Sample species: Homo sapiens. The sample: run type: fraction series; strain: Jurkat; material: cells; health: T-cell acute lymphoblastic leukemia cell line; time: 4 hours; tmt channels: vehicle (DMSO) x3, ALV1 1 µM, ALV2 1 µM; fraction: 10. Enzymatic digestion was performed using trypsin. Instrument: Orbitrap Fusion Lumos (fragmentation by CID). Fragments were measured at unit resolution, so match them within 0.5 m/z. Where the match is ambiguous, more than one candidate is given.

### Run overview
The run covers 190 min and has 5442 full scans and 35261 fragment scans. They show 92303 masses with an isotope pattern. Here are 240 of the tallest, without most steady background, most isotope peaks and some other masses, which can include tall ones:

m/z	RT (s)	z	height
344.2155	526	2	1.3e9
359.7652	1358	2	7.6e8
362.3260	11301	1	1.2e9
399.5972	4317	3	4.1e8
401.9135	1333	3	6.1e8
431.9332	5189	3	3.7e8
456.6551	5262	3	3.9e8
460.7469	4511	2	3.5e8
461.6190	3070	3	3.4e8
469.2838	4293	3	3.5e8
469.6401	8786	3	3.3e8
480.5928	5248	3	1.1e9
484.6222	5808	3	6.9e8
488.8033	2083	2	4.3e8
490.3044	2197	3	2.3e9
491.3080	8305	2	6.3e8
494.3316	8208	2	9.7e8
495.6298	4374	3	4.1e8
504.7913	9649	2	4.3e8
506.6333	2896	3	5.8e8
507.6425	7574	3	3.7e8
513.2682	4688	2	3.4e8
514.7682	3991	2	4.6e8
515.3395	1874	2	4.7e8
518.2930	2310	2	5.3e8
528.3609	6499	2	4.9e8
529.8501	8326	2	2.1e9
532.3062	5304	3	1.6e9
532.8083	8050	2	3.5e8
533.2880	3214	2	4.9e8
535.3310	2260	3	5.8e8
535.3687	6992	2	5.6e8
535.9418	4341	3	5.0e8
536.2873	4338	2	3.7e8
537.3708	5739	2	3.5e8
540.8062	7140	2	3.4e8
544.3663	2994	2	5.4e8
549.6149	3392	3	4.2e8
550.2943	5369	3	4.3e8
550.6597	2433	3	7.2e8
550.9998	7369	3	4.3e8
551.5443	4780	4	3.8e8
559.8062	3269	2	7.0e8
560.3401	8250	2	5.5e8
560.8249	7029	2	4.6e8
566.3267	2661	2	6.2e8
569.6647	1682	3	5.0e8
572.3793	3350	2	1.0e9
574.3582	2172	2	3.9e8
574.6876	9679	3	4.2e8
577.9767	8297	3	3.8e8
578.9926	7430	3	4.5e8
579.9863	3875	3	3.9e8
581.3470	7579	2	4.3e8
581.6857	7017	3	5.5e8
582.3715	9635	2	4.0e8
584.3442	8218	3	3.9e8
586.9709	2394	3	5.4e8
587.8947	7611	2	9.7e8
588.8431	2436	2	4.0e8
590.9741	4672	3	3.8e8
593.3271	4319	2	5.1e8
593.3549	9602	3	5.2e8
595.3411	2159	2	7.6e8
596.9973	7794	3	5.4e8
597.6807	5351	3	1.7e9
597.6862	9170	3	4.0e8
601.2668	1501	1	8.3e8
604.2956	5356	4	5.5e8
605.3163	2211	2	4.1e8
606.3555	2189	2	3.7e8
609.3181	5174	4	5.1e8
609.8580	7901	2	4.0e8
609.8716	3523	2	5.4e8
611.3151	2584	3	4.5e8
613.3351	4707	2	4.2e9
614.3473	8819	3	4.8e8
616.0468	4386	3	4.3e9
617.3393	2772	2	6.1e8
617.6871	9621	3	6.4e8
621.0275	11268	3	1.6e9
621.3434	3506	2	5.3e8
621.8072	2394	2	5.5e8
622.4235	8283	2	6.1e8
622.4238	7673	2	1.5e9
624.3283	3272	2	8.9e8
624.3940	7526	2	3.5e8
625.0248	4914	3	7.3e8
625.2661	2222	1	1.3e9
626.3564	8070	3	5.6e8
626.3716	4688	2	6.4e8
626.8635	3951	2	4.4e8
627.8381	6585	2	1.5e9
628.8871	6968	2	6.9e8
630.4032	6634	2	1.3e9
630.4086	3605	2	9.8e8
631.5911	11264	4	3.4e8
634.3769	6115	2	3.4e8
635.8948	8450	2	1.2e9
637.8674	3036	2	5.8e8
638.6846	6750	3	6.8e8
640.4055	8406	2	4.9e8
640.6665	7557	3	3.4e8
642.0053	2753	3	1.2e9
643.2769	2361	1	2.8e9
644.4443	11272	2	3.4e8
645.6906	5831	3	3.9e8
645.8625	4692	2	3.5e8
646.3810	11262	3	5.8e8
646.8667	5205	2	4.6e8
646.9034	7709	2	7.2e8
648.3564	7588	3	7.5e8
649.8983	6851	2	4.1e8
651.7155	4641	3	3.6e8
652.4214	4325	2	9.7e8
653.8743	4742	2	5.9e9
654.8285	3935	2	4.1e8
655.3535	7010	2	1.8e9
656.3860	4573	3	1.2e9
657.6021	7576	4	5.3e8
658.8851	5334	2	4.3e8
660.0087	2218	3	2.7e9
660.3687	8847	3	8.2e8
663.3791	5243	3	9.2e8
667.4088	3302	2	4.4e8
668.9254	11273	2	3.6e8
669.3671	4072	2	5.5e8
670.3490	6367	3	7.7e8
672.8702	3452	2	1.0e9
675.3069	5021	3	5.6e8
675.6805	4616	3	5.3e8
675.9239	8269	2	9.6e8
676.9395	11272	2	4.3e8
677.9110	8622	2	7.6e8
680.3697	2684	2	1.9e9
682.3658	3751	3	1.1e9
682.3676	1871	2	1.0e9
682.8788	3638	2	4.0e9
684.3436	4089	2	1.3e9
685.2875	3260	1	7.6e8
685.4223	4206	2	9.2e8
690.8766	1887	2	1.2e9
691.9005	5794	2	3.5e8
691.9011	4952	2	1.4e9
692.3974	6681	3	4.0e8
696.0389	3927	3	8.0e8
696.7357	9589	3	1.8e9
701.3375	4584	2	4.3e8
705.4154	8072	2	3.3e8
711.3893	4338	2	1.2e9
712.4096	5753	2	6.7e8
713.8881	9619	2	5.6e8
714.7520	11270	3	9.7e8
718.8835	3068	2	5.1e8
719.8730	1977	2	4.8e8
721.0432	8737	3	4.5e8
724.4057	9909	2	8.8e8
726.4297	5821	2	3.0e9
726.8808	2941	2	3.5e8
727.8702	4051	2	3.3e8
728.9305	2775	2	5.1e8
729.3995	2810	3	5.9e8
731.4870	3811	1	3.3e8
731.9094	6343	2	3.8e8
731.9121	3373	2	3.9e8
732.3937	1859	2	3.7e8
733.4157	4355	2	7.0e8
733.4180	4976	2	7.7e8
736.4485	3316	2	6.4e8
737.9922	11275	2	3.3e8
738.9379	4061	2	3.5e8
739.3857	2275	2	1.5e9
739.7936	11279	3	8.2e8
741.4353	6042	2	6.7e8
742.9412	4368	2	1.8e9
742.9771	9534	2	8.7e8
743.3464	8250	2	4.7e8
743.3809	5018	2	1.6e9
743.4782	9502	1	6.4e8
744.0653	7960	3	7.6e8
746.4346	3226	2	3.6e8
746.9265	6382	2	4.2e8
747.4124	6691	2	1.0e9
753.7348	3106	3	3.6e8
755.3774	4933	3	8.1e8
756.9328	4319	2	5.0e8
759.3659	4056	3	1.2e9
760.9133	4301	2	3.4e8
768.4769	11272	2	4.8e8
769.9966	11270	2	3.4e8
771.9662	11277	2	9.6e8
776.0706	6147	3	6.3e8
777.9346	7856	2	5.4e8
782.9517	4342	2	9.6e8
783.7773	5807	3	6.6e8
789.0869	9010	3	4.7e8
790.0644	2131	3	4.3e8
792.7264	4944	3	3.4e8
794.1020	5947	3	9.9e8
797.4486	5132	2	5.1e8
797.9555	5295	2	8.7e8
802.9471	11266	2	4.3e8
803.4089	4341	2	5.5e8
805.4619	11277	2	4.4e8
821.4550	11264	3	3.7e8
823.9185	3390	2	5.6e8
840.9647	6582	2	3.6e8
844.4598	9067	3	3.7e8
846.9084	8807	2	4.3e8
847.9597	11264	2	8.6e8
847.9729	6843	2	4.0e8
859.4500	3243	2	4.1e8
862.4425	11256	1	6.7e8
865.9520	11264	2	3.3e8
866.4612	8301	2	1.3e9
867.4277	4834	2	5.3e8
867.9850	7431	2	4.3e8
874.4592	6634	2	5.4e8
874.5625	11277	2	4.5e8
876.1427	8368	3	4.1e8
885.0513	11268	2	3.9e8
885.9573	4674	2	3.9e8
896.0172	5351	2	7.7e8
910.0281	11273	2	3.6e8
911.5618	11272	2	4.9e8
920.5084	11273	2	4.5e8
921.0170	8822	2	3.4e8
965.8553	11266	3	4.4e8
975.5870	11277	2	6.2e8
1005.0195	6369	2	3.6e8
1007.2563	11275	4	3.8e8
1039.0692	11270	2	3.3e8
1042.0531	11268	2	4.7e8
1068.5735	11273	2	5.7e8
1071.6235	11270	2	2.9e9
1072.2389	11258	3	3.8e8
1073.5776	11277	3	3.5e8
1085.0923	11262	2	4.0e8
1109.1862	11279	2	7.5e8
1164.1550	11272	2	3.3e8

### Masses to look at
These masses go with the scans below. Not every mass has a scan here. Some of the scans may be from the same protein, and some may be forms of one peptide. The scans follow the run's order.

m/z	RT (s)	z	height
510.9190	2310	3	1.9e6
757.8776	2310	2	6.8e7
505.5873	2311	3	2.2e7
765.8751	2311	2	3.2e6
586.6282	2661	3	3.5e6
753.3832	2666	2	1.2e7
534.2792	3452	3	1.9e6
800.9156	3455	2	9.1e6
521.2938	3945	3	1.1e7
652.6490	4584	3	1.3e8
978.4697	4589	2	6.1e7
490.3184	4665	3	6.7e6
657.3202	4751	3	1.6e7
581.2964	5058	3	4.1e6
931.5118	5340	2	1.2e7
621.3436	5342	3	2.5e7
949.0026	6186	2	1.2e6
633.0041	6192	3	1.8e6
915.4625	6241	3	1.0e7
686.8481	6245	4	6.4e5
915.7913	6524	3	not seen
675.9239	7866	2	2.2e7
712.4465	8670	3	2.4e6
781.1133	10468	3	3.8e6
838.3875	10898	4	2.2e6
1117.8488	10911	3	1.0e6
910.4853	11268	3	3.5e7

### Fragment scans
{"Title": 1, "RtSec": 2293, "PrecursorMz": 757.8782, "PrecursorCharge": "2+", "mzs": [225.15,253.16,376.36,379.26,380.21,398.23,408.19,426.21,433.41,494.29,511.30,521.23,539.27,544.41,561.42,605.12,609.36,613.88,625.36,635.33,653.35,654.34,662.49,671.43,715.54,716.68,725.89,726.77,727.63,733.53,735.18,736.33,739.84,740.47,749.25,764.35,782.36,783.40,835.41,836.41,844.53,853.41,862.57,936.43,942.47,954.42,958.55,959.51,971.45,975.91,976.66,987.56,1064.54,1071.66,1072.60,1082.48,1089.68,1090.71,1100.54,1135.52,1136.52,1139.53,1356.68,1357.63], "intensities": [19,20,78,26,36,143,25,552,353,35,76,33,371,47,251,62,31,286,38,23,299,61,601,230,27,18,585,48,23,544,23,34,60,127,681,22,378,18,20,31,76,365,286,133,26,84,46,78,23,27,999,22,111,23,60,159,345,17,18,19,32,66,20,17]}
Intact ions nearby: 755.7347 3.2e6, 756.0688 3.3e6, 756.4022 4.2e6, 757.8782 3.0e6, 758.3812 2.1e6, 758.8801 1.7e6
Peptide candidates:
#1 [Acetyl]-MDHLNEATQGK[TMT6plex] (0.99)
Protein: DNA-binding protein SATB1 (SATB1, Q01826)
Assigned peaks: 376.36 [y1], 398.23 [a3], 408.19 [b3-H2O], 426.21 [b3], 433.41 [y2], 511.30 [a4], 521.23 [b4-H2O], 539.27 [b4], 544.41 [y3-NH3], 561.42 [y3], 613.88 [y9^2+], 625.36 [a5], 635.33 [b5-H2O], 653.35 [b5], 654.34 [b5 13C], 662.49 [y4], 671.43 [y10^2+], 715.54 [y5-H2O], 733.53 [y5], 749.25 [precursor-H2O^2+], 764.35 [b6-H2O], 782.36 [b6], 783.40 [b6 13C], 835.41 [b7-H2O], 836.41 [b7-NH3], 844.53 [y6-H2O], 853.41 [b7], 862.57 [y6], 936.43 [b8-H2O], 954.42 [b8], 958.55 [y7-H2O], 959.51 [y7-NH3], 976.66 [y7], 1064.54 [b9-H2O], 1071.66 [y8-H2O], 1072.60 [y8-NH3], 1082.48 [b9], 1089.68 [y8], 1090.71 [y8 13C], 1139.53 [b10]

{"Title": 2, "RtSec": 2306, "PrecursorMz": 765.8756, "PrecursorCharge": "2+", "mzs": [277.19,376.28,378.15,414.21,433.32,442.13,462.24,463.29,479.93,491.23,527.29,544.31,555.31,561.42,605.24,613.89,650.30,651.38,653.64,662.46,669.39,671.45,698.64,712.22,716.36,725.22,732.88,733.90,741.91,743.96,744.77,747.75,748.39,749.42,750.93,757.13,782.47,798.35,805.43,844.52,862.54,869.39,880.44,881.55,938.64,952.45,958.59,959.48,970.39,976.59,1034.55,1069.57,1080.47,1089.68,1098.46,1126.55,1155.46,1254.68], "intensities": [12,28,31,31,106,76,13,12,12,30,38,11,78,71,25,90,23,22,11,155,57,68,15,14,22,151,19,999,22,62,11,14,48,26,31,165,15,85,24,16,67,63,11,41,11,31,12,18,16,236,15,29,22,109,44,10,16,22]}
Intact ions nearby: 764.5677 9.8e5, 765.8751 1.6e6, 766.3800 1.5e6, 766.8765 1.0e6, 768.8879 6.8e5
Against scan 1, the neutral mass is about 15.99 Da heavier. Shared peaks include scan 1's y2, y3, y4, y6, y7, y8, y9^2+ and y10^2+. Moved by the same mass: scan 1's b3 to 442.13, b4 to 555.31, b5 to 669.39, b6 to 798.35, b7 to 869.39.
Peptide candidates:
#1 [Acetyl]-M[Oxidation]DHLNEATQGK[TMT6plex] (0.99)
Protein: DNA-binding protein SATB1 (SATB1, Q01826)
Assigned peaks: 376.28 [y1], 414.21 [a3], 433.32 [y2], 442.13 [b3], 527.29 [a4], 555.31 [b4], 561.42 [y3], 613.89 [y9^2+], 662.46 [y4], 669.39 [b5], 671.45 [y10^2+], 757.13 [precursor-H2O^2+], 798.35 [b6], 862.54 [y6], 869.39 [b7], 952.45 [b8-H2O], 976.59 [y7], 1080.47 [b9-H2O], 1089.68 [y8], 1098.46 [b9]

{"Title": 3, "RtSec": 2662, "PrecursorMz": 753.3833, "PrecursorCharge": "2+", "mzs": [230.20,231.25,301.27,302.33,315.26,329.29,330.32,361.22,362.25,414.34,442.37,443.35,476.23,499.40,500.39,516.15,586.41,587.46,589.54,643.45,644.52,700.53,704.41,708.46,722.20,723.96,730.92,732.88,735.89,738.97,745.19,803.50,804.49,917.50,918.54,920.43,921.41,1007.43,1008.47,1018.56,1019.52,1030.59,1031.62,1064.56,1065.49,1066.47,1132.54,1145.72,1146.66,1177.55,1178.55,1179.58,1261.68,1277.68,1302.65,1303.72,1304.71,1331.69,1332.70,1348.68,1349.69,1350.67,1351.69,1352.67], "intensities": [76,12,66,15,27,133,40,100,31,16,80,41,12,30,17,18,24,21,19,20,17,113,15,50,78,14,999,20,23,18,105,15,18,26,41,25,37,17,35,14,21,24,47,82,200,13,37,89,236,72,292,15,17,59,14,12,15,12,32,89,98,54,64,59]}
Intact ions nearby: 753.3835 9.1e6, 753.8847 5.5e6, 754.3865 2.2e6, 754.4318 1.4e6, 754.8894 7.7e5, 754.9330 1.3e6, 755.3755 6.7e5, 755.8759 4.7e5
Peptide candidates:
#1 [TMT6plex]-VLGSDTNC[Carbamidomethyl]SAPR (0.99)
Protein: Paraneoplastic antigen Ma3 (PNMA3, Q9UL41)
Assigned peaks: 301.27 [a1], 329.29 [b1], 442.37 [b2], 499.40 [b3], 586.41 [b4], 920.43 [y8], 1064.56 [y10], 1145.72 [b9-H2O], 1146.66 [b9-NH3], 1177.55 [y11], 1331.69 [b11]

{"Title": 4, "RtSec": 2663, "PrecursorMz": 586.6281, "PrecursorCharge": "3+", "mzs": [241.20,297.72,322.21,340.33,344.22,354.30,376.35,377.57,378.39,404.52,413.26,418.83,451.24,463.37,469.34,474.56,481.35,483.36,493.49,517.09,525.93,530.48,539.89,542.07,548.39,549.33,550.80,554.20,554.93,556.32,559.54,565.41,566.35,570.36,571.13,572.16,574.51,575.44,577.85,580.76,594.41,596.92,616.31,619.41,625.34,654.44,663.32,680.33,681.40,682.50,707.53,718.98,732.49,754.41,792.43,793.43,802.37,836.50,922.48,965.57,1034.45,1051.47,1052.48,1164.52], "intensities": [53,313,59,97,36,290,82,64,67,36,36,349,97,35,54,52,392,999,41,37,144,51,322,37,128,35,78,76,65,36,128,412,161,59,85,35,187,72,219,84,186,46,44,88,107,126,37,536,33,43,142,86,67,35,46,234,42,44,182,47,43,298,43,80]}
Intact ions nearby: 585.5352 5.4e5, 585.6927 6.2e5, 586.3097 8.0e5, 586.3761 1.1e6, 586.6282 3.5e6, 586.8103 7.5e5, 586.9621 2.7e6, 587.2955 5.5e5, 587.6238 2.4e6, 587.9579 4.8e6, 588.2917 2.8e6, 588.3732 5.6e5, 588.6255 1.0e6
Peptide candidates:
#1 [TMT6plex]-NHLIEEINDEM[Oxidation]R (0.99)
Protein: Protein mono-ADP-ribosyltransferase PARP14 (PARP14, Q460N5)
Assigned peaks: 241.20 [b2^2+], 297.72 [b3^2+], 322.21 [y2], 344.22 [b1], 354.30 [b4^2+], 418.83 [b5^2+], 451.24 [y3], 463.37 [b2-H2O], 481.35 [b2], 483.36 [b6^2+], 539.89 [b7^2+], 580.76 [precursor-H2O^3+], 594.41 [b3], 596.92 [b8^2+], 654.44 [b9^2+], 663.32 [y5-NH3], 680.33 [y5], 681.40 [y5 13C], 707.53 [b4], 718.98 [b10^2+], 792.43 [b11^2+], 793.43 [y6], 836.50 [b5], 922.48 [y7], 965.57 [b6], 1034.45 [y8-NH3], 1051.47 [y8], 1052.48 [y8 13C], 1164.52 [y9]

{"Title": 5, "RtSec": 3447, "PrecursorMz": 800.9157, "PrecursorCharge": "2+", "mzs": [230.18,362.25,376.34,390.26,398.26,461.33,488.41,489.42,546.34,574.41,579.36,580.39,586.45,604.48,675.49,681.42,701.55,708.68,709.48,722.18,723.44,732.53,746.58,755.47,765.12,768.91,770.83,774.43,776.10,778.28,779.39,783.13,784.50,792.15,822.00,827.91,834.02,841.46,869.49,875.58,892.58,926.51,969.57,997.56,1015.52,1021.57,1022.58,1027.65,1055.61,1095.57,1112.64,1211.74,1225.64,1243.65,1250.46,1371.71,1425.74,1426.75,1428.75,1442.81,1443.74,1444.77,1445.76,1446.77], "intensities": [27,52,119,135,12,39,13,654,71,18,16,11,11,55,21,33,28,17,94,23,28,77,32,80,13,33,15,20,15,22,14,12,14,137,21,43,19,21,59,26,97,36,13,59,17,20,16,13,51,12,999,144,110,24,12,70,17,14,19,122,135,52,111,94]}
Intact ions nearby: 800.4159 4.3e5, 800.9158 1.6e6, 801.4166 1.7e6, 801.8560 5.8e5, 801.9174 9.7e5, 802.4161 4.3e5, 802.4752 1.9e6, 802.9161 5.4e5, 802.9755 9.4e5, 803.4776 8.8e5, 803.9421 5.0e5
Peptide candidates:
#1 [TMT6plex]-C[Carbamidomethyl]VGYC[Carbamidomethyl]GADIK[TMT6plex] (0.99)
Protein: ATPase family AAA domain-containing protein 2 (ATAD2, Q6PL18) (or a close relative)
Assigned peaks: 362.25 [a1], 376.34 [y1], 390.26 [b1], 461.33 [a2], 489.42 [y2], 546.34 [b3], 604.48 [y3], 675.49 [y4], 681.42 [a4], 709.48 [b4], 732.53 [y5], 792.15 [precursor-H2O^2+], 841.46 [a5], 869.49 [b5], 875.58 [y6-NH3], 892.58 [y6], 926.51 [b6], 997.56 [b7], 1055.61 [y7], 1112.64 [y8], 1211.74 [y9], 1225.64 [b9]

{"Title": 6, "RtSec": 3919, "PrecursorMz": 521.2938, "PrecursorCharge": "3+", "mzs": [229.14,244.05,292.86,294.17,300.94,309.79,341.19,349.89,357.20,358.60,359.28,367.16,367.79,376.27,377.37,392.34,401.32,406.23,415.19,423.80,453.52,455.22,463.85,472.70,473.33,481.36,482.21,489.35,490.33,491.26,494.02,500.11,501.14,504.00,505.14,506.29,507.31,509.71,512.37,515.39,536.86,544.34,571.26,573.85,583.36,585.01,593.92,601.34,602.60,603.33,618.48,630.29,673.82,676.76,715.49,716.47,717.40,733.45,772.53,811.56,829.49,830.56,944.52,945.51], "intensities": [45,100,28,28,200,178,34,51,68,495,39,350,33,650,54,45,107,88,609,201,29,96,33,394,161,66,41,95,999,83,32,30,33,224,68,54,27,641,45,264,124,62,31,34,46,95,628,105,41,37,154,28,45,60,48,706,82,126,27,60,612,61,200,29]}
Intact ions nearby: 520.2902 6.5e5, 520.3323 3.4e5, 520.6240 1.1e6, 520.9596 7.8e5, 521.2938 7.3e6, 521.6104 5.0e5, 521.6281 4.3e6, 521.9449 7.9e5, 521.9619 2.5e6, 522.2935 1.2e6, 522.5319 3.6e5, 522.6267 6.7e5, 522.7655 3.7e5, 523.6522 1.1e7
Peptide candidates:
#1 [TMT6plex]-M[Oxidation]LPEIDQNK[TMT6plex] (0.99)
Protein: Eukaryotic translation initiation factor 4 gamma 2 (EIF4G2, P78344)
Assigned peaks: 309.79 [y3^2+], 358.60 [b4^2+], 367.16 [y4^2+], 376.27 [y1], 406.23 [b5-H2O^2+], 415.19 [b5^2+], 423.80 [y5^2+], 472.70 [b6^2+], 490.33 [y2 or b2], 515.39 [precursor-H2O^3+], 536.86 [y7^2+ or b7^2+], 585.01 [b8-H2O^2+ or y8-NH3^2+], 601.34 [y3-NH3], 618.48 [y3], 716.47 [b4], 717.40 [b4 13C], 733.45 [y4], 829.49 [b5], 830.56 [b5 13C], 944.52 [b6], 945.51 [b6 13C]

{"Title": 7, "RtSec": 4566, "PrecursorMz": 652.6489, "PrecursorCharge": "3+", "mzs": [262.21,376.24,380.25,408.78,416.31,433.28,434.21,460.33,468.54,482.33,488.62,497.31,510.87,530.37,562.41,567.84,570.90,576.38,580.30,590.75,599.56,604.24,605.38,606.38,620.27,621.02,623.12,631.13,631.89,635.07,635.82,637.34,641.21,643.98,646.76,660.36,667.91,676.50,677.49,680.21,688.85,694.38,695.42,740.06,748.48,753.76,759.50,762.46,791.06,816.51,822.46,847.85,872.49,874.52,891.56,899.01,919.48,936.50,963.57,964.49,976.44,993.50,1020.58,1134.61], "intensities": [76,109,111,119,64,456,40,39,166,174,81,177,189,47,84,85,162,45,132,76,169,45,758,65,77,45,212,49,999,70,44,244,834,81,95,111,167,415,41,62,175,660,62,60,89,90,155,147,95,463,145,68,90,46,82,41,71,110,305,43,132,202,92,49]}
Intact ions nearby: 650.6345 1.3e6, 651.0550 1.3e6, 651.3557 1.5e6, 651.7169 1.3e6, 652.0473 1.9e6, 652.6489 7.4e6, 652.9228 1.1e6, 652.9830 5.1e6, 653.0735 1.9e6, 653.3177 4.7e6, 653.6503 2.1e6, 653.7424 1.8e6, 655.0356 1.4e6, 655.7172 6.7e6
Peptide candidates:
#1 [TMT6plex]-FGGNPGGFGNQGGFGNSR (0.99)
Protein: TAR DNA-binding protein 43 (TARDBP, Q13148)
Assigned peaks: 262.21 [y2], 376.24 [y3], 408.78 [b7^2+], 433.28 [y4], 482.33 [b8^2+], 497.31 [y10^2+], 510.87 [b9^2+], 567.84 [b10^2+], 570.90 [y11^2+], 580.30 [y5], 599.56 [y12^2+], 605.38 [b4], 606.38 [b4 13C], 620.27 [y6-NH3], 631.89 [b11^2+], 637.34 [y6], 646.76 [precursor-H2O^3+], 660.36 [b12^2+], 676.50 [y14^2+], 688.85 [b13^2+], 694.38 [y7], 695.42 [y7 13C], 759.50 [b6], 791.06 [b15^2+], 816.51 [b7], 822.46 [y8], 891.56 [b17^2+], 919.48 [y9-NH3], 936.50 [y9], 963.57 [b8], 964.49 [b8 13C], 976.44 [y10-NH3], 993.50 [y10], 1020.58 [b9], 1134.61 [b10]

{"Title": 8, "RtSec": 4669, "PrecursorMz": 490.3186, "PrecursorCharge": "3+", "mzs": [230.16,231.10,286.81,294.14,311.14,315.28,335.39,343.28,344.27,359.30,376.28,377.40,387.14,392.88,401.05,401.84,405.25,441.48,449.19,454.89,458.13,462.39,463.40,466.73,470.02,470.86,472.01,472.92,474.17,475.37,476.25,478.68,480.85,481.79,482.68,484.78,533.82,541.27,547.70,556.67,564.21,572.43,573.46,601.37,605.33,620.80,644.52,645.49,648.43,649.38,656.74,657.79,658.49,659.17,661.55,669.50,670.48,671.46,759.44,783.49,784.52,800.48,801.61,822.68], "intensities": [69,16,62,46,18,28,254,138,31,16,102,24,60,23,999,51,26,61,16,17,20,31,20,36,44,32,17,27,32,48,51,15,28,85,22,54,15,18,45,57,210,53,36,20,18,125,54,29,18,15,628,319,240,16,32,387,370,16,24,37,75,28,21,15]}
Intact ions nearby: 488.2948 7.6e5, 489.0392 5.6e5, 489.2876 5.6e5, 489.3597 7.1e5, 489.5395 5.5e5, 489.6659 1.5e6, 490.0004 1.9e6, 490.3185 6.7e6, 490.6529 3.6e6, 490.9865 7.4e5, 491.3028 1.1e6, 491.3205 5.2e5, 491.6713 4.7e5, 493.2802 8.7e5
Peptide candidates:
#1 [TMT6plex]-LFPGRPPVK[TMT6plex] (0.99)
Protein: Sulfhydryl oxidase 2 (QSOX2, Q6ZRP7)
Assigned peaks: 315.28 [a1], 335.39 [y4^2+], 343.28 [b1], 376.28 [y1], 377.40 [y1 13C], 401.05 [b5^2+], 462.39 [a2], 475.37 [y2], 481.79 [y7-NH3^2+ or y7-H2O^2+], 564.21 [y8^2+], 572.43 [y3], 644.52 [b4], 645.49 [b4 13C], 669.50 [y4], 800.48 [b5]

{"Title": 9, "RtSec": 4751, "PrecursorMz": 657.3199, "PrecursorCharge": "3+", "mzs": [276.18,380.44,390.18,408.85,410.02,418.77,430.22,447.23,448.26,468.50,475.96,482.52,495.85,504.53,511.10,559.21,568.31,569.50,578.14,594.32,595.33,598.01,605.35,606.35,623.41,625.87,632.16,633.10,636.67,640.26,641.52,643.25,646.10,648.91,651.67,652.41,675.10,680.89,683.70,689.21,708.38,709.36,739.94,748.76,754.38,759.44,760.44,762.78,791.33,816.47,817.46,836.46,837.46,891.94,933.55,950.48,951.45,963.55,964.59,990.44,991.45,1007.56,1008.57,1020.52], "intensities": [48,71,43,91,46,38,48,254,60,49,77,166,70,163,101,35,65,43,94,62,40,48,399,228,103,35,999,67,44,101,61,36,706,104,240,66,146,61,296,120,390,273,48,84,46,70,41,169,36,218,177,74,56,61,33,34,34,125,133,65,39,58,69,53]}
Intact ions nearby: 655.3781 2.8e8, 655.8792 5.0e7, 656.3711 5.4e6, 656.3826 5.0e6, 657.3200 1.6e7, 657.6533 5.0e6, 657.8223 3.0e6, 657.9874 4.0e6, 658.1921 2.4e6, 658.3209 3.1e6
Compared with scan 7, this peptide measures about 14.01 Da heavier. Recurring here: that scan's b7, b7^2+, b8, b8^2+, b9, b9^2+, b11^2+ and b13^2+. Shifted by that mass: scan 7's y2 to 276.18, y3 to 390.18, y4 to 447.23, y5 to 594.32, y7 to 708.38.
Peptide candidates:
#1 [TMT6plex]-FGGNPGGFGNQGGFGNSR[Methyl] (0.85)
Protein: TAR DNA-binding protein 43 (TARDBP, Q13148)
Assigned peaks: 276.18 [y2], 390.18 [y3], 408.85 [b7^2+], 418.77 [y8^2+], 430.22 [y4-NH3], 447.23 [y4], 448.26 [y4 13C], 475.96 [y9^2+], 482.52 [b8^2+], 504.53 [y10^2+], 511.10 [b9^2+], 578.14 [y11^2+], 594.32 [y5], 605.35 [b4], 632.16 [b11^2+], 683.70 [y14^2+], 689.21 [b13^2+], 708.38 [y7], 759.44 [b6], 760.44 [b6 13C], 762.78 [b14^2+], 816.47 [b7], 836.46 [y8], 950.48 [y9], 963.55 [b8], 1007.56 [y10], 1020.52 [b9]

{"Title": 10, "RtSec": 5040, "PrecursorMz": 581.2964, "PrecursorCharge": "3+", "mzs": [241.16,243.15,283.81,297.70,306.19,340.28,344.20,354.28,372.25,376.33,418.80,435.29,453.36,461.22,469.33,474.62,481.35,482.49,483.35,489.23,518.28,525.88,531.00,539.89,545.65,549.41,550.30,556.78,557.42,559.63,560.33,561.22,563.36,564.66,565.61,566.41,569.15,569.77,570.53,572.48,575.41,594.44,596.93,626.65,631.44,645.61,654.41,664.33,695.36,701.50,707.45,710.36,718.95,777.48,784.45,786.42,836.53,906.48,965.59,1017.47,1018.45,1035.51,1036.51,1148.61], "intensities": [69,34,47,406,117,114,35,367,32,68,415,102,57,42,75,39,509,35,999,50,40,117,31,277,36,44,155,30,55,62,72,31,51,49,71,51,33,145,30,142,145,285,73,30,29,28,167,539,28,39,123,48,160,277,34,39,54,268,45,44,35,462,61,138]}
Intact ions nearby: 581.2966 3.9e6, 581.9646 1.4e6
Relative to scan 4, this peptide measures about 16.00 Da lighter. Shared peaks include that scan's b5, b5^2+, b6, b6^2+, b7^2+, b8^2+, b9^2+ and b10^2+. Moved by the same mass, divided by the ion's charge: that scan's b11^2+ to 784.45, y2 to 306.19, y3 to 435.29, y5 to 664.33, y6 to 777.48.
Peptide candidates:
#1 [TMT6plex]-NHLIEEINDEMR (0.99)
Protein: Protein mono-ADP-ribosyltransferase PARP14 (PARP14, Q460N5)
Assigned peaks: 241.16 [b2^2+], 297.70 [b3^2+], 306.19 [y2], 344.20 [b1], 354.28 [b4^2+], 418.80 [b5^2+], 435.29 [y3], 453.36 [a2], 481.35 [b2], 482.49 [b2 13C], 483.35 [b6^2+], 518.28 [y8^2+], 539.89 [b7^2+], 550.30 [y4], 594.44 [b3], 596.93 [b8^2+], 631.44 [y10^2+], 654.41 [b9^2+], 664.33 [y5], 707.45 [b4], 718.95 [b10^2+], 777.48 [y6], 784.45 [b11^2+], 836.53 [b5], 906.48 [y7], 965.59 [b6], 1017.47 [y8-H2O], 1035.51 [y8], 1036.51 [y8 13C], 1148.61 [y9]

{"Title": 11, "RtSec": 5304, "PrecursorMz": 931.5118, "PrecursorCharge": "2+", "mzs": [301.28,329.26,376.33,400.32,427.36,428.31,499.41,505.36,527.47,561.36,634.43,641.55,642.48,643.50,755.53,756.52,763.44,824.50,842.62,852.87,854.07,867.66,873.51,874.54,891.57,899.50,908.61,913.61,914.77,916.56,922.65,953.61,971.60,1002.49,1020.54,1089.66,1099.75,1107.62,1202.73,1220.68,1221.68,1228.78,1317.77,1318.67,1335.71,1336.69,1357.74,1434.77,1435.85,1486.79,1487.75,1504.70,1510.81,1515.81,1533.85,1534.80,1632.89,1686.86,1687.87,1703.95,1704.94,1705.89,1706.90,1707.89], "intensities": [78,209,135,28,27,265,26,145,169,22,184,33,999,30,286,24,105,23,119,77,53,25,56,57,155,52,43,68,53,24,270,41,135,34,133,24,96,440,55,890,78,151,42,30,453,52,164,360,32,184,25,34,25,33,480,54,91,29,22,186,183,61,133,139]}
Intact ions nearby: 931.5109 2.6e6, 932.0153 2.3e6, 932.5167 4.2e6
Peptide candidates:
#1 [TMT6plex]-VVVDLSEQEEEK[TMT6plex] (0.99)
Protein: tRNA (guanine(26)-N(2))-dimethyltransferase (TRMT1, Q9NXH9)
Assigned peaks: 301.28 [a1], 329.26 [b1], 376.33 [y1], 400.32 [a2], 428.31 [b2], 499.41 [a3], 505.36 [y2], 527.47 [b3], 634.43 [y3], 642.48 [b4], 643.50 [b4 13C], 755.53 [b5], 756.52 [b5 13C], 763.44 [y4], 824.50 [b6-H2O], 842.62 [b6], 873.51 [y5-H2O], 874.54 [y5-NH3], 891.57 [y5], 922.65 [precursor-H2O^2+], 953.61 [b7-H2O], 971.60 [b7], 1002.49 [y6-H2O], 1020.54 [y6], 1089.66 [y7-H2O], 1099.75 [b8], 1107.62 [y7], 1202.73 [y8-H2O], 1220.68 [y8], 1221.68 [y8 13C], 1228.78 [b9], 1317.77 [y9-H2O], 1335.71 [y9], 1336.69 [y9 13C], 1357.74 [b10], 1434.77 [y10], 1435.85 [y10 13C], 1486.79 [b11], 1487.75 [b11 13C], 1515.81 [y11-H2O], 1533.85 [y11], 1534.80 [y11 13C]

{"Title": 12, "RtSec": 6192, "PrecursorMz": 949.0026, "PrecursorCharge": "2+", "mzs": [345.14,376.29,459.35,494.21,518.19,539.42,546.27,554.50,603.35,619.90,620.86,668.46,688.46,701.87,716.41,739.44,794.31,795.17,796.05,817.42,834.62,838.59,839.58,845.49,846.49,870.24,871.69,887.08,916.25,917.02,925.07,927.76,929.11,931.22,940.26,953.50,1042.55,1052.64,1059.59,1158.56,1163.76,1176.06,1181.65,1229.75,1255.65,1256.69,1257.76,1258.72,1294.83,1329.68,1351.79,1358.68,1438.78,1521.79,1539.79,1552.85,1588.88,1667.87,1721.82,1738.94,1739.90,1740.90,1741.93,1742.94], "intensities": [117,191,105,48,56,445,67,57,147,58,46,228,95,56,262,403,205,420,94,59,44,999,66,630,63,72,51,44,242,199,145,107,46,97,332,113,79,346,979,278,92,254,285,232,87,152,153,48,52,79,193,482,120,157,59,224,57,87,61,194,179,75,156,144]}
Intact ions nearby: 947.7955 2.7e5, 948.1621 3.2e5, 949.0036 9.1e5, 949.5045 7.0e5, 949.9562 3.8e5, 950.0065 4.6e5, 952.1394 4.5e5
Peptide candidates:
#1 [TMT6plex]-DNSGLEVDVAEYK[TMT6plex] (0.99)
Protein: DNA-binding protein SATB1 (SATB1, Q01826)
Assigned peaks: 345.14 [b1], 376.29 [y1], 459.35 [b2], 539.42 [y2], 546.27 [b3], 603.35 [b4], 668.46 [y3], 688.46 [a5], 716.41 [b5], 739.44 [y4], 817.42 [a6], 838.59 [y5], 839.58 [y5 13C], 845.49 [b6], 846.49 [b6 13C], 940.26 [precursor-H2O^2+], 953.50 [y6], 1042.55 [b8-NH3], 1052.64 [y7], 1059.59 [b8], 1158.56 [b9], 1163.76 [y8-H2O], 1181.65 [y8], 1229.75 [b10], 1294.83 [y9], 1351.79 [y10], 1358.68 [b11], 1438.78 [y11], 1521.79 [b12], 1552.85 [y12]

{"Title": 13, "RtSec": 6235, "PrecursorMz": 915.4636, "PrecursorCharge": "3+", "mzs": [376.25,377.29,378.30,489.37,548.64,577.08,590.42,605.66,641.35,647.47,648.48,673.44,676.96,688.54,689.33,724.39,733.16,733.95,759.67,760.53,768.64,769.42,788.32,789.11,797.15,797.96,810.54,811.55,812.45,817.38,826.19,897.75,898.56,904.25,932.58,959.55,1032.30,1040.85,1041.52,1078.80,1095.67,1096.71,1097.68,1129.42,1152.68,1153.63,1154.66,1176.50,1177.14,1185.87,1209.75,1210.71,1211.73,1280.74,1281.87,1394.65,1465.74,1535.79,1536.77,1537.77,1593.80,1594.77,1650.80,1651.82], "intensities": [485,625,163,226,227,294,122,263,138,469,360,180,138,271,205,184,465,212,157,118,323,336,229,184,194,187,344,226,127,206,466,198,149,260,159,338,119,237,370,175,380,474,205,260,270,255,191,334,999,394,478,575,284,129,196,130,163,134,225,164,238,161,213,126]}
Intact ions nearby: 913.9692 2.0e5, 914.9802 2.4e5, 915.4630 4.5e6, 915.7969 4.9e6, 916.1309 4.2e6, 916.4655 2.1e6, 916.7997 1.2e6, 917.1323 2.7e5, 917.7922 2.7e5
Peptide candidates:
#1 [TMT6plex]-FPGAANGSSC[Carbamidomethyl]GSAAAGGPTSYGTLK[TMT6plex] (0.99)
Protein: mRNA decay activator protein ZFP36L2 (ZFP36L2, P47974)
Assigned peaks: 376.25 [y1], 377.29 [b1], 378.30 [b1 13C], 489.37 [y2], 548.64 [y8^2+], 577.08 [y9^2+], 590.42 [y3], 605.66 [y10^2+], 647.47 [y4], 673.44 [b5], 688.54 [b13-H2O^2+], 733.16 [b14^2+], 768.64 [b15^2+], 769.42 [b6-H2O], 797.15 [b16^2+], 810.54 [y5], 811.55 [y5 13C], 1095.67 [y8], 1152.68 [y9], 1209.75 [y10], 1280.74 [y11], 1535.79 [b15]

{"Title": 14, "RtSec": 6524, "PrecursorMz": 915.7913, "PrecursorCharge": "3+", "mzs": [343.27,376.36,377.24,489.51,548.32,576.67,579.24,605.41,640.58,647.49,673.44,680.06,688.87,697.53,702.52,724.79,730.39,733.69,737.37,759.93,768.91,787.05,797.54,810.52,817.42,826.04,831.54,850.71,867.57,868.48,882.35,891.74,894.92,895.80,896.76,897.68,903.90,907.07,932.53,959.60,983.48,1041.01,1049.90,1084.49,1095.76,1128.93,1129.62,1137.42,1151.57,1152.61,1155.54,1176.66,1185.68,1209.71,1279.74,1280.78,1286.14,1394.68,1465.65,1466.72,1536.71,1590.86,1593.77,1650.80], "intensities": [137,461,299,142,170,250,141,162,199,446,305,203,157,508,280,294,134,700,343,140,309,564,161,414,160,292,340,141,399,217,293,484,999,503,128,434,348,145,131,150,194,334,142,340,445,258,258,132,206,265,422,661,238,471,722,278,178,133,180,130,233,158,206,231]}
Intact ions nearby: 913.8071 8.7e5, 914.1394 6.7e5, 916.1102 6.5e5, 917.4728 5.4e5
Relative to scan 13, this peptide measures about 0.98 Da heavier. Recurring here: scan 13's y4, y5, y8, y8^2+, y9, y10, y10^2+ and y11.
Peptide candidates:
#1 [TMT6plex]-FPGAAN[Deamidated]GSSC[Carbamidomethyl]GSAAAGGPTSYGTLK[TMT6plex] (0.85)
Protein: mRNA decay activator protein ZFP36L2 (ZFP36L2, P47974)
Assigned peaks: 376.36 [y1], 489.51 [y2], 548.32 [y8^2+], 605.41 [y10^2+], 647.49 [y4], 673.44 [b5], 688.87 [b13-H2O^2+], 733.69 [b14^2+], 759.93 [b15-H2O^2+], 768.91 [b15^2+], 797.54 [b16^2+], 810.52 [y5], 826.04 [b17^2+], 897.68 [y6], 932.53 [b8], 959.60 [b20-H2O^2+], 1041.01 [b21-H2O^2+], 1049.90 [b21^2+], 1095.76 [y8], 1128.93 [b23^2+], 1151.57 [a10], 1152.61 [y9], 1209.71 [y10], 1280.78 [y11], 1394.68 [b13], 1465.65 [b14], 1466.72 [b14 13C], 1536.71 [b15], 1593.77 [b16], 1650.80 [b17]

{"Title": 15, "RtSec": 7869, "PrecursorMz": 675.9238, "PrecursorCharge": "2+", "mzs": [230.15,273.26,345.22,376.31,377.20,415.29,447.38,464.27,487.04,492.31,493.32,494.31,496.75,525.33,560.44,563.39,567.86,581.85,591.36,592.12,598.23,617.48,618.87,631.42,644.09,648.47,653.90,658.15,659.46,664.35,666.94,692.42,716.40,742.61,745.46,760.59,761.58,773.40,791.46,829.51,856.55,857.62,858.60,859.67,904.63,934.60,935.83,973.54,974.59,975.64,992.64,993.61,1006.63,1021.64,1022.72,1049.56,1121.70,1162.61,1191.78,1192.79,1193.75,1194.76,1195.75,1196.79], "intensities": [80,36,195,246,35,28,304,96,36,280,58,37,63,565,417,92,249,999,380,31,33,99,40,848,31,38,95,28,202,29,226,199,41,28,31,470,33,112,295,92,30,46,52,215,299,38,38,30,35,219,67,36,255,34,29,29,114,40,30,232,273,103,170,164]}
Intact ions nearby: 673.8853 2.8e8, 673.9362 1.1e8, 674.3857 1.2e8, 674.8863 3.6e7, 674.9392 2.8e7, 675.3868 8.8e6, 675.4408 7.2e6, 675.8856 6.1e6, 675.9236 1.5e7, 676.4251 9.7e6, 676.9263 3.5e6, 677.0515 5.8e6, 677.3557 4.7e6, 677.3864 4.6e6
Peptide candidates:
#1 [TMT6plex]-DFVTVLAK[TMT6plex] (0.99)
Protein: Sulfhydryl oxidase 2 (QSOX2, Q6ZRP7)
Assigned peaks: 345.22 [b1], 376.31 [y1], 377.20 [y1 13C], 447.38 [y2], 464.27 [a2], 492.31 [b2], 493.32 [b2 13C], 560.44 [y3], 563.39 [a3], 591.36 [b3], 659.46 [y4], 666.94 [precursor-H2O^2+], 692.42 [b4], 742.61 [y5-H2O], 760.59 [y5], 761.58 [y5 13C], 773.40 [b5-H2O], 791.46 [b5], 859.67 [y6], 904.63 [b6], 975.64 [b7], 1006.63 [y7]

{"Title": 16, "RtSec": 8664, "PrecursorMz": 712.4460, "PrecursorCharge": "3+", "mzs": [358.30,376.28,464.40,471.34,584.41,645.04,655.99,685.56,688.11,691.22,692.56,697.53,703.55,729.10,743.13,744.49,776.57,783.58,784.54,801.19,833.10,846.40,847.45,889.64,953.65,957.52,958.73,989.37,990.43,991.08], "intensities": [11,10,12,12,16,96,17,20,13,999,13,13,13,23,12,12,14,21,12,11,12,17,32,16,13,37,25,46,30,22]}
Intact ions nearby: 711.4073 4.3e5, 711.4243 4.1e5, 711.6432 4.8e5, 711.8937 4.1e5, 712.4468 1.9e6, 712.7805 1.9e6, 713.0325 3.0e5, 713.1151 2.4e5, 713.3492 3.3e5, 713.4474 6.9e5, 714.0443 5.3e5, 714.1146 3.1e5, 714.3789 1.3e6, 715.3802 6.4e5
Peptide candidates:
#1 [TMT6plex]-QLLLSFK[TMT6plex]PVM[Oxidation]QK[TMT6plex] (0.90)
Protein: Eukaryotic translation initiation factor 4 gamma 2 (EIF4G2, P78344)
Assigned peaks: 645.04 [b7^2+], 847.45 [y5]

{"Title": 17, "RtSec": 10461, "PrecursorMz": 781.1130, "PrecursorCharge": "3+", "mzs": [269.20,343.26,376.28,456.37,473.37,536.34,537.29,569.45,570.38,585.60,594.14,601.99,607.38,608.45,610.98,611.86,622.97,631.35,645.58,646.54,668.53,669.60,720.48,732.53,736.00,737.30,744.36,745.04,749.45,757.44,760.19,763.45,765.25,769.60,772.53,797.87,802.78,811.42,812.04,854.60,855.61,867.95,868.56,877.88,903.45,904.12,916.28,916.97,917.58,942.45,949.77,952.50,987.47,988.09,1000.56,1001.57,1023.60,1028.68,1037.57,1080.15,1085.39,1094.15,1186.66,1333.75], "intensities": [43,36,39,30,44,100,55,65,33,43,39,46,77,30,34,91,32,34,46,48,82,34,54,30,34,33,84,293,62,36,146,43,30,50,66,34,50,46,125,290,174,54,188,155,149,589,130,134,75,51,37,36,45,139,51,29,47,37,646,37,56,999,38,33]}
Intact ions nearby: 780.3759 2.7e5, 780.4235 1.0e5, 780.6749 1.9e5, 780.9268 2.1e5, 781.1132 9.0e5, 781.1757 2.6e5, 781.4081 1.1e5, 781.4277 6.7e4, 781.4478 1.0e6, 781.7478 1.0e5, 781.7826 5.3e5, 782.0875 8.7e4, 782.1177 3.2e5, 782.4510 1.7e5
Peptide candidates:
#1 [TMT6plex]-ILIVGEPGFGQGSHLAPAVIH (0.99)
Protein: ATPase family AAA domain-containing protein 2 (ATAD2, Q6PL18)
Assigned peaks: 269.20 [y2], 343.26 [b1], 456.37 [b2], 536.34 [y5], 569.45 [b3], 607.38 [y6], 608.45 [y6 13C], 668.53 [b4], 669.60 [b4 13C], 720.48 [y7], 744.36 [y15^2+], 811.42 [b14^2+], 854.60 [b6], 855.61 [b6 13C], 867.95 [b15^2+], 903.45 [b16^2+], 1037.57 [b19^2+], 1186.66 [y12], 1333.75 [y13]

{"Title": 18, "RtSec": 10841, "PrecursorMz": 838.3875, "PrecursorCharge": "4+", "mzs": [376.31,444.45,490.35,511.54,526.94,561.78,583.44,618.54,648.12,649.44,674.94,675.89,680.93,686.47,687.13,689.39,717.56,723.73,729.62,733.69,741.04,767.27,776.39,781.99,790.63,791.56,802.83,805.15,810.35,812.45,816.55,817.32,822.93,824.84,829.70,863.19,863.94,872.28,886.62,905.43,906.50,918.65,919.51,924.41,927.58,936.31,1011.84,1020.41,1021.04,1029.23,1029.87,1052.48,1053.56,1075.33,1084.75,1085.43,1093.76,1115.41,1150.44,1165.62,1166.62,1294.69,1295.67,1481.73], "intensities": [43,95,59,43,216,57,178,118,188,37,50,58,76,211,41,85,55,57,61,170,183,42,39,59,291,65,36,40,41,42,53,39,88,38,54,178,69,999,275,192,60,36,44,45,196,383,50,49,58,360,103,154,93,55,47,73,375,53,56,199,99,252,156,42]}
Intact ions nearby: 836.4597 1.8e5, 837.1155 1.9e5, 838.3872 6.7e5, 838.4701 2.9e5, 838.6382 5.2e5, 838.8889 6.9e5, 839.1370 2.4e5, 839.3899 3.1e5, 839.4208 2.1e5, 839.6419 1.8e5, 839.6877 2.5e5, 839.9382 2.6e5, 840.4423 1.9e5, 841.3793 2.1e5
Peptide candidates:
#1 [TMT6plex]-ADC[Carbamidomethyl]ISEFIEWQYNDNNTSHC[Carbamidomethyl]FNK[TMT6plex] (0.99)
Protein: Protein mono-ADP-ribosyltransferase PARP14 (PARP14, Q460N5)
Assigned peaks: 376.31 [y1], 490.35 [y2], 526.94 [b7^2+], 561.78 [y7^2+], 583.44 [b8^2+], 648.12 [b9^2+], 675.89 [y9^2+], 686.47 [y14^3+], 689.39 [b4], 733.69 [y10^2+], 741.04 [b10^2+], 776.39 [b5], 790.63 [y11^2+], 805.15 [b11^2+], 863.19 [y12-H2O^2+], 872.28 [y12^2+], 886.62 [b12^2+], 905.43 [b6], 906.50 [b6 13C], 936.31 [y13^2+], 1029.23 [y14^2+], 1052.48 [b7], 1053.56 [b7 13C], 1093.76 [y15^2+], 1165.62 [b8 or b17^2+], 1294.69 [b9], 1295.67 [b9 13C]

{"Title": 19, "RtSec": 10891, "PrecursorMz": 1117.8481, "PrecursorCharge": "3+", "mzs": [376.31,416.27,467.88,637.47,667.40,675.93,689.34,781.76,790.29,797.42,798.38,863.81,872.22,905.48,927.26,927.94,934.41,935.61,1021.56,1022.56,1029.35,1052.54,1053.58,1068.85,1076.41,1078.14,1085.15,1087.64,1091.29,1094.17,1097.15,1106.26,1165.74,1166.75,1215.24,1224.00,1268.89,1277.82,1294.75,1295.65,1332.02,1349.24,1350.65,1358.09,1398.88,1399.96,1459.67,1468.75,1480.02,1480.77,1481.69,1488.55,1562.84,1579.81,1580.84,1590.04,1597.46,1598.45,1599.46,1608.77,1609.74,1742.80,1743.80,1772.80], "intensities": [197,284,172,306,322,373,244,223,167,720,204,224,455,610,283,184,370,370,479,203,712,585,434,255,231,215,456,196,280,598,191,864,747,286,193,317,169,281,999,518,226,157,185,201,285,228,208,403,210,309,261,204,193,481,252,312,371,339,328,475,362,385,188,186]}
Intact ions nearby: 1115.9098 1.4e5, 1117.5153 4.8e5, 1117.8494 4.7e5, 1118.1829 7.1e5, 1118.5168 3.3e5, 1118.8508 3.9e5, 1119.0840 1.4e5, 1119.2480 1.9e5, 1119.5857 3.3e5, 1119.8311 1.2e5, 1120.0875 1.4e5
Peptide candidates:
#1 [TMT6plex]-ADC[Carbamidomethyl]ISEFIEWQ[Deamidated]YNDNNTSHC[Carbamidomethyl]FNK[TMT6plex] (0.45)
#2 [TMT6plex]-ADC[Carbamidomethyl]ISEFIEWQYNDNNTSHC[Carbamidomethyl]FNK[TMT6plex] selected as M+1 (0.30)
#3 [TMT6plex]-ADC[Carbamidomethyl]ISEFIEWQYN[Deamidated]DNNTSHC[Carbamidomethyl]FNK[TMT6plex] (0.10)
Protein: Protein mono-ADP-ribosyltransferase PARP14 (PARP14, Q460N5)
Assigned peaks (first sequence): 376.31 [y1], 416.27 [b2], 467.88 [y5^2+], 637.47 [y3], 675.93 [y9^2+], 689.34 [b4], 790.29 [y11^2+], 797.42 [y4], 798.38 [y4 13C], 872.22 [y12^2+], 905.48 [b6], 934.41 [y5], 1021.56 [y6], 1022.56 [y6 13C], 1029.35 [y14^2+], 1052.54 [b7], 1053.58 [b7 13C], 1094.17 [y15^2+], 1165.74 [b8 or b17^2+], 1215.24 [y17-H2O^2+], 1224.00 [y17^2+], 1294.75 [b9], 1295.65 [b9 13C], 1332.02 [y19^2+], 1349.24 [b20-H2O^2+], 1350.65 [y9], 1358.09 [b20^2+], 1459.67 [y21-H2O^2+], 1468.75 [y21^2+], 1480.77 [b10], 1481.69 [b10 13C], 1488.55 [b22^2+], 1579.81 [y11], 1580.84 [y11 13C], 1742.80 [y12], 1743.80 [y12 13C], 1772.80 [b12]

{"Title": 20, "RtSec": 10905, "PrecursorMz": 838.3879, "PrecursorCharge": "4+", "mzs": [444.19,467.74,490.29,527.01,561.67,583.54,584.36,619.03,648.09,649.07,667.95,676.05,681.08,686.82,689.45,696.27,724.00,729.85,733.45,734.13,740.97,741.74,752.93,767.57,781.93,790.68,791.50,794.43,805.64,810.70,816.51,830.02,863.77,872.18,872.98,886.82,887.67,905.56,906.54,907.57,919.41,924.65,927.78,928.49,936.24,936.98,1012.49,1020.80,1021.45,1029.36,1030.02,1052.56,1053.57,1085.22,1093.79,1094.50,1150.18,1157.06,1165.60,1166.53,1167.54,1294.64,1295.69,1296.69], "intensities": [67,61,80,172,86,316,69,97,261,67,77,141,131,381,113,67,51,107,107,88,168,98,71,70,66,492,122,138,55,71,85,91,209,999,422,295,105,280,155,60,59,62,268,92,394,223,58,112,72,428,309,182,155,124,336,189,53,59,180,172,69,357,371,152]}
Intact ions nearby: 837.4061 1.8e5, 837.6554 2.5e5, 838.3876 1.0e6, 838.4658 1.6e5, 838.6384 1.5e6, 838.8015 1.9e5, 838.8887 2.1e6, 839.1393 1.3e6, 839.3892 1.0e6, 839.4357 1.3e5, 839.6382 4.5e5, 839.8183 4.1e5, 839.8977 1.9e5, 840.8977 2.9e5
The same precursor as scan 18. Recurring here: that scan's y2, y9^2+, y10^2+, y11^2+, y12^2+, y13^2+, y14^2+ and y15^2+.
Peptide candidates:
#1 [TMT6plex]-ADC[Carbamidomethyl]ISEFIEWQYNDNNTSHC[Carbamidomethyl]FNK[TMT6plex] (0.99)
Protein: Protein mono-ADP-ribosyltransferase PARP14 (PARP14, Q460N5)
Assigned peaks: 467.74 [y5^2+], 490.29 [y2], 583.54 [b8^2+], 676.05 [y9^2+], 689.45 [b4], 733.45 [y10^2+], 790.68 [y11^2+], 872.18 [y12^2+], 886.82 [b12^2+], 905.56 [b6], 906.54 [b6 13C], 936.24 [y13^2+], 1021.45 [y6], 1029.36 [y14^2+], 1052.56 [b7], 1053.57 [b7 13C], 1093.79 [y15^2+], 1150.18 [y16^2+], 1165.60 [b8 or b17^2+], 1294.64 [b9]

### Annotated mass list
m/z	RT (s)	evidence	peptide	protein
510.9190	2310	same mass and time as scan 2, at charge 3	[Acetyl]-M[Oxidation]DHLNEATQGK[TMT6plex]	SATB1
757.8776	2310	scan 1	[Acetyl]-MDHLNEATQGK[TMT6plex]	SATB1
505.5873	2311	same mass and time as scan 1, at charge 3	[Acetyl]-MDHLNEATQGK[TMT6plex]	SATB1
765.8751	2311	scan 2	[Acetyl]-M[Oxidation]DHLNEATQGK[TMT6plex]	SATB1
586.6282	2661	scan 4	[TMT6plex]-NHLIEEINDEM[Oxidation]R	PARP14
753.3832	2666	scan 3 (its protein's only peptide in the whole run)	[TMT6plex]-VLGSDTNC[Carbamidomethyl]SAPR	PNMA3 (rests on one peptide)
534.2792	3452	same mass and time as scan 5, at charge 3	[TMT6plex]-C[Carbamidomethyl]VGYC[Carbamidomethyl]GADIK[TMT6plex]	ATAD2 (or a close relative)
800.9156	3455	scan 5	[TMT6plex]-C[Carbamidomethyl]VGYC[Carbamidomethyl]GADIK[TMT6plex]	ATAD2 (or a close relative)
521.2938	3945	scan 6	[TMT6plex]-M[Oxidation]LPEIDQNK[TMT6plex]	EIF4G2
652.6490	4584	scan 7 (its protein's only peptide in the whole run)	[TMT6plex]-FGGNPGGFGNQGGFGNSR	TARDBP (rests on one peptide)
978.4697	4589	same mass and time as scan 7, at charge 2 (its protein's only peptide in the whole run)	[TMT6plex]-FGGNPGGFGNQGGFGNSR	TARDBP (rests on one peptide)
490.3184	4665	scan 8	[TMT6plex]-LFPGRPPVK[TMT6plex]	QSOX2
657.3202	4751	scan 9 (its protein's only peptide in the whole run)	[TMT6plex]-FGGNPGGFGNQGGFGNSR[Methyl]	TARDBP (rests on one peptide)
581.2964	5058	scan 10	[TMT6plex]-NHLIEEINDEMR	PARP14
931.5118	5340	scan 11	[TMT6plex]-VVVDLSEQEEEK[TMT6plex]	TRMT1
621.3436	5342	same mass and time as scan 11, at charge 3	[TMT6plex]-VVVDLSEQEEEK[TMT6plex]	TRMT1
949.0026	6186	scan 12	[TMT6plex]-DNSGLEVDVAEYK[TMT6plex]	SATB1
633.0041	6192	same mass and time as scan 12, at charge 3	[TMT6plex]-DNSGLEVDVAEYK[TMT6plex]	SATB1
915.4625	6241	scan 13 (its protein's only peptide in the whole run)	[TMT6plex]-FPGAANGSSC[Carbamidomethyl]GSAAAGGPTSYGTLK[TMT6plex]	ZFP36L2 (rests on one peptide)
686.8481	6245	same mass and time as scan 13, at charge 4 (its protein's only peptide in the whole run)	[TMT6plex]-FPGAANGSSC[Carbamidomethyl]GSAAAGGPTSYGTLK[TMT6plex]	ZFP36L2 (rests on one peptide)
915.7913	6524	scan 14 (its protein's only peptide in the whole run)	[TMT6plex]-FPGAAN[Deamidated]GSSC[Carbamidomethyl]GSAAAGGPTSYGTLK[TMT6plex]	ZFP36L2 (rests on one peptide)
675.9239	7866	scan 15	[TMT6plex]-DFVTVLAK[TMT6plex]	QSOX2
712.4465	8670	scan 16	[TMT6plex]-QLLLSFK[TMT6plex]PVM[Oxidation]QK[TMT6plex]	EIF4G2
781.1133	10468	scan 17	[TMT6plex]-ILIVGEPGFGQGSHLAPAVIH	ATAD2
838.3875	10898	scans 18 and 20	[TMT6plex]-ADC[Carbamidomethyl]ISEFIEWQYNDNNTSHC[Carbamidomethyl]FNK[TMT6plex]	PARP14
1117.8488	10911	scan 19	[TMT6plex]-ADC[Carbamidomethyl]ISEFIEWQ[Deamidated]YNDNNTSHC[Carbamidomethyl]FNK[TMT6plex] (uncertain)	PARP14
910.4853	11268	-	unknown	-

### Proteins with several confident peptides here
- Scans 1, 2 and 12: 2 peptides of DNA-binding protein SATB1 (SATB1, Q01826). These scans cover residues 1-11 and 708-720 of its 763 residues.
- Scans 4, 10, 18, 19 and 20: 2 peptides of Protein mono-ADP-ribosyltransferase PARP14 (PARP14, Q460N5). These scans cover residues 338-349 and 1528-1550 of its 1801 residues.
- Scans 5 and 17: 2 peptides of ATPase family AAA domain-containing protein 2 (ATAD2, Q6PL18). These scans cover residues 631-640 and 795-815 of its 1390 residues. 1 of the peptides could also come from a close relative.
- Scans 6 and 16: 2 peptides of Eukaryotic translation initiation factor 4 gamma 2 (EIF4G2, P78344). These scans cover residues 704-712 and 807-818 of its 907 residues.
- Scans 8 and 15: 2 peptides of Sulfhydryl oxidase 2 (QSOX2, Q6ZRP7). These scans cover residues 355-371 of its 698 residues.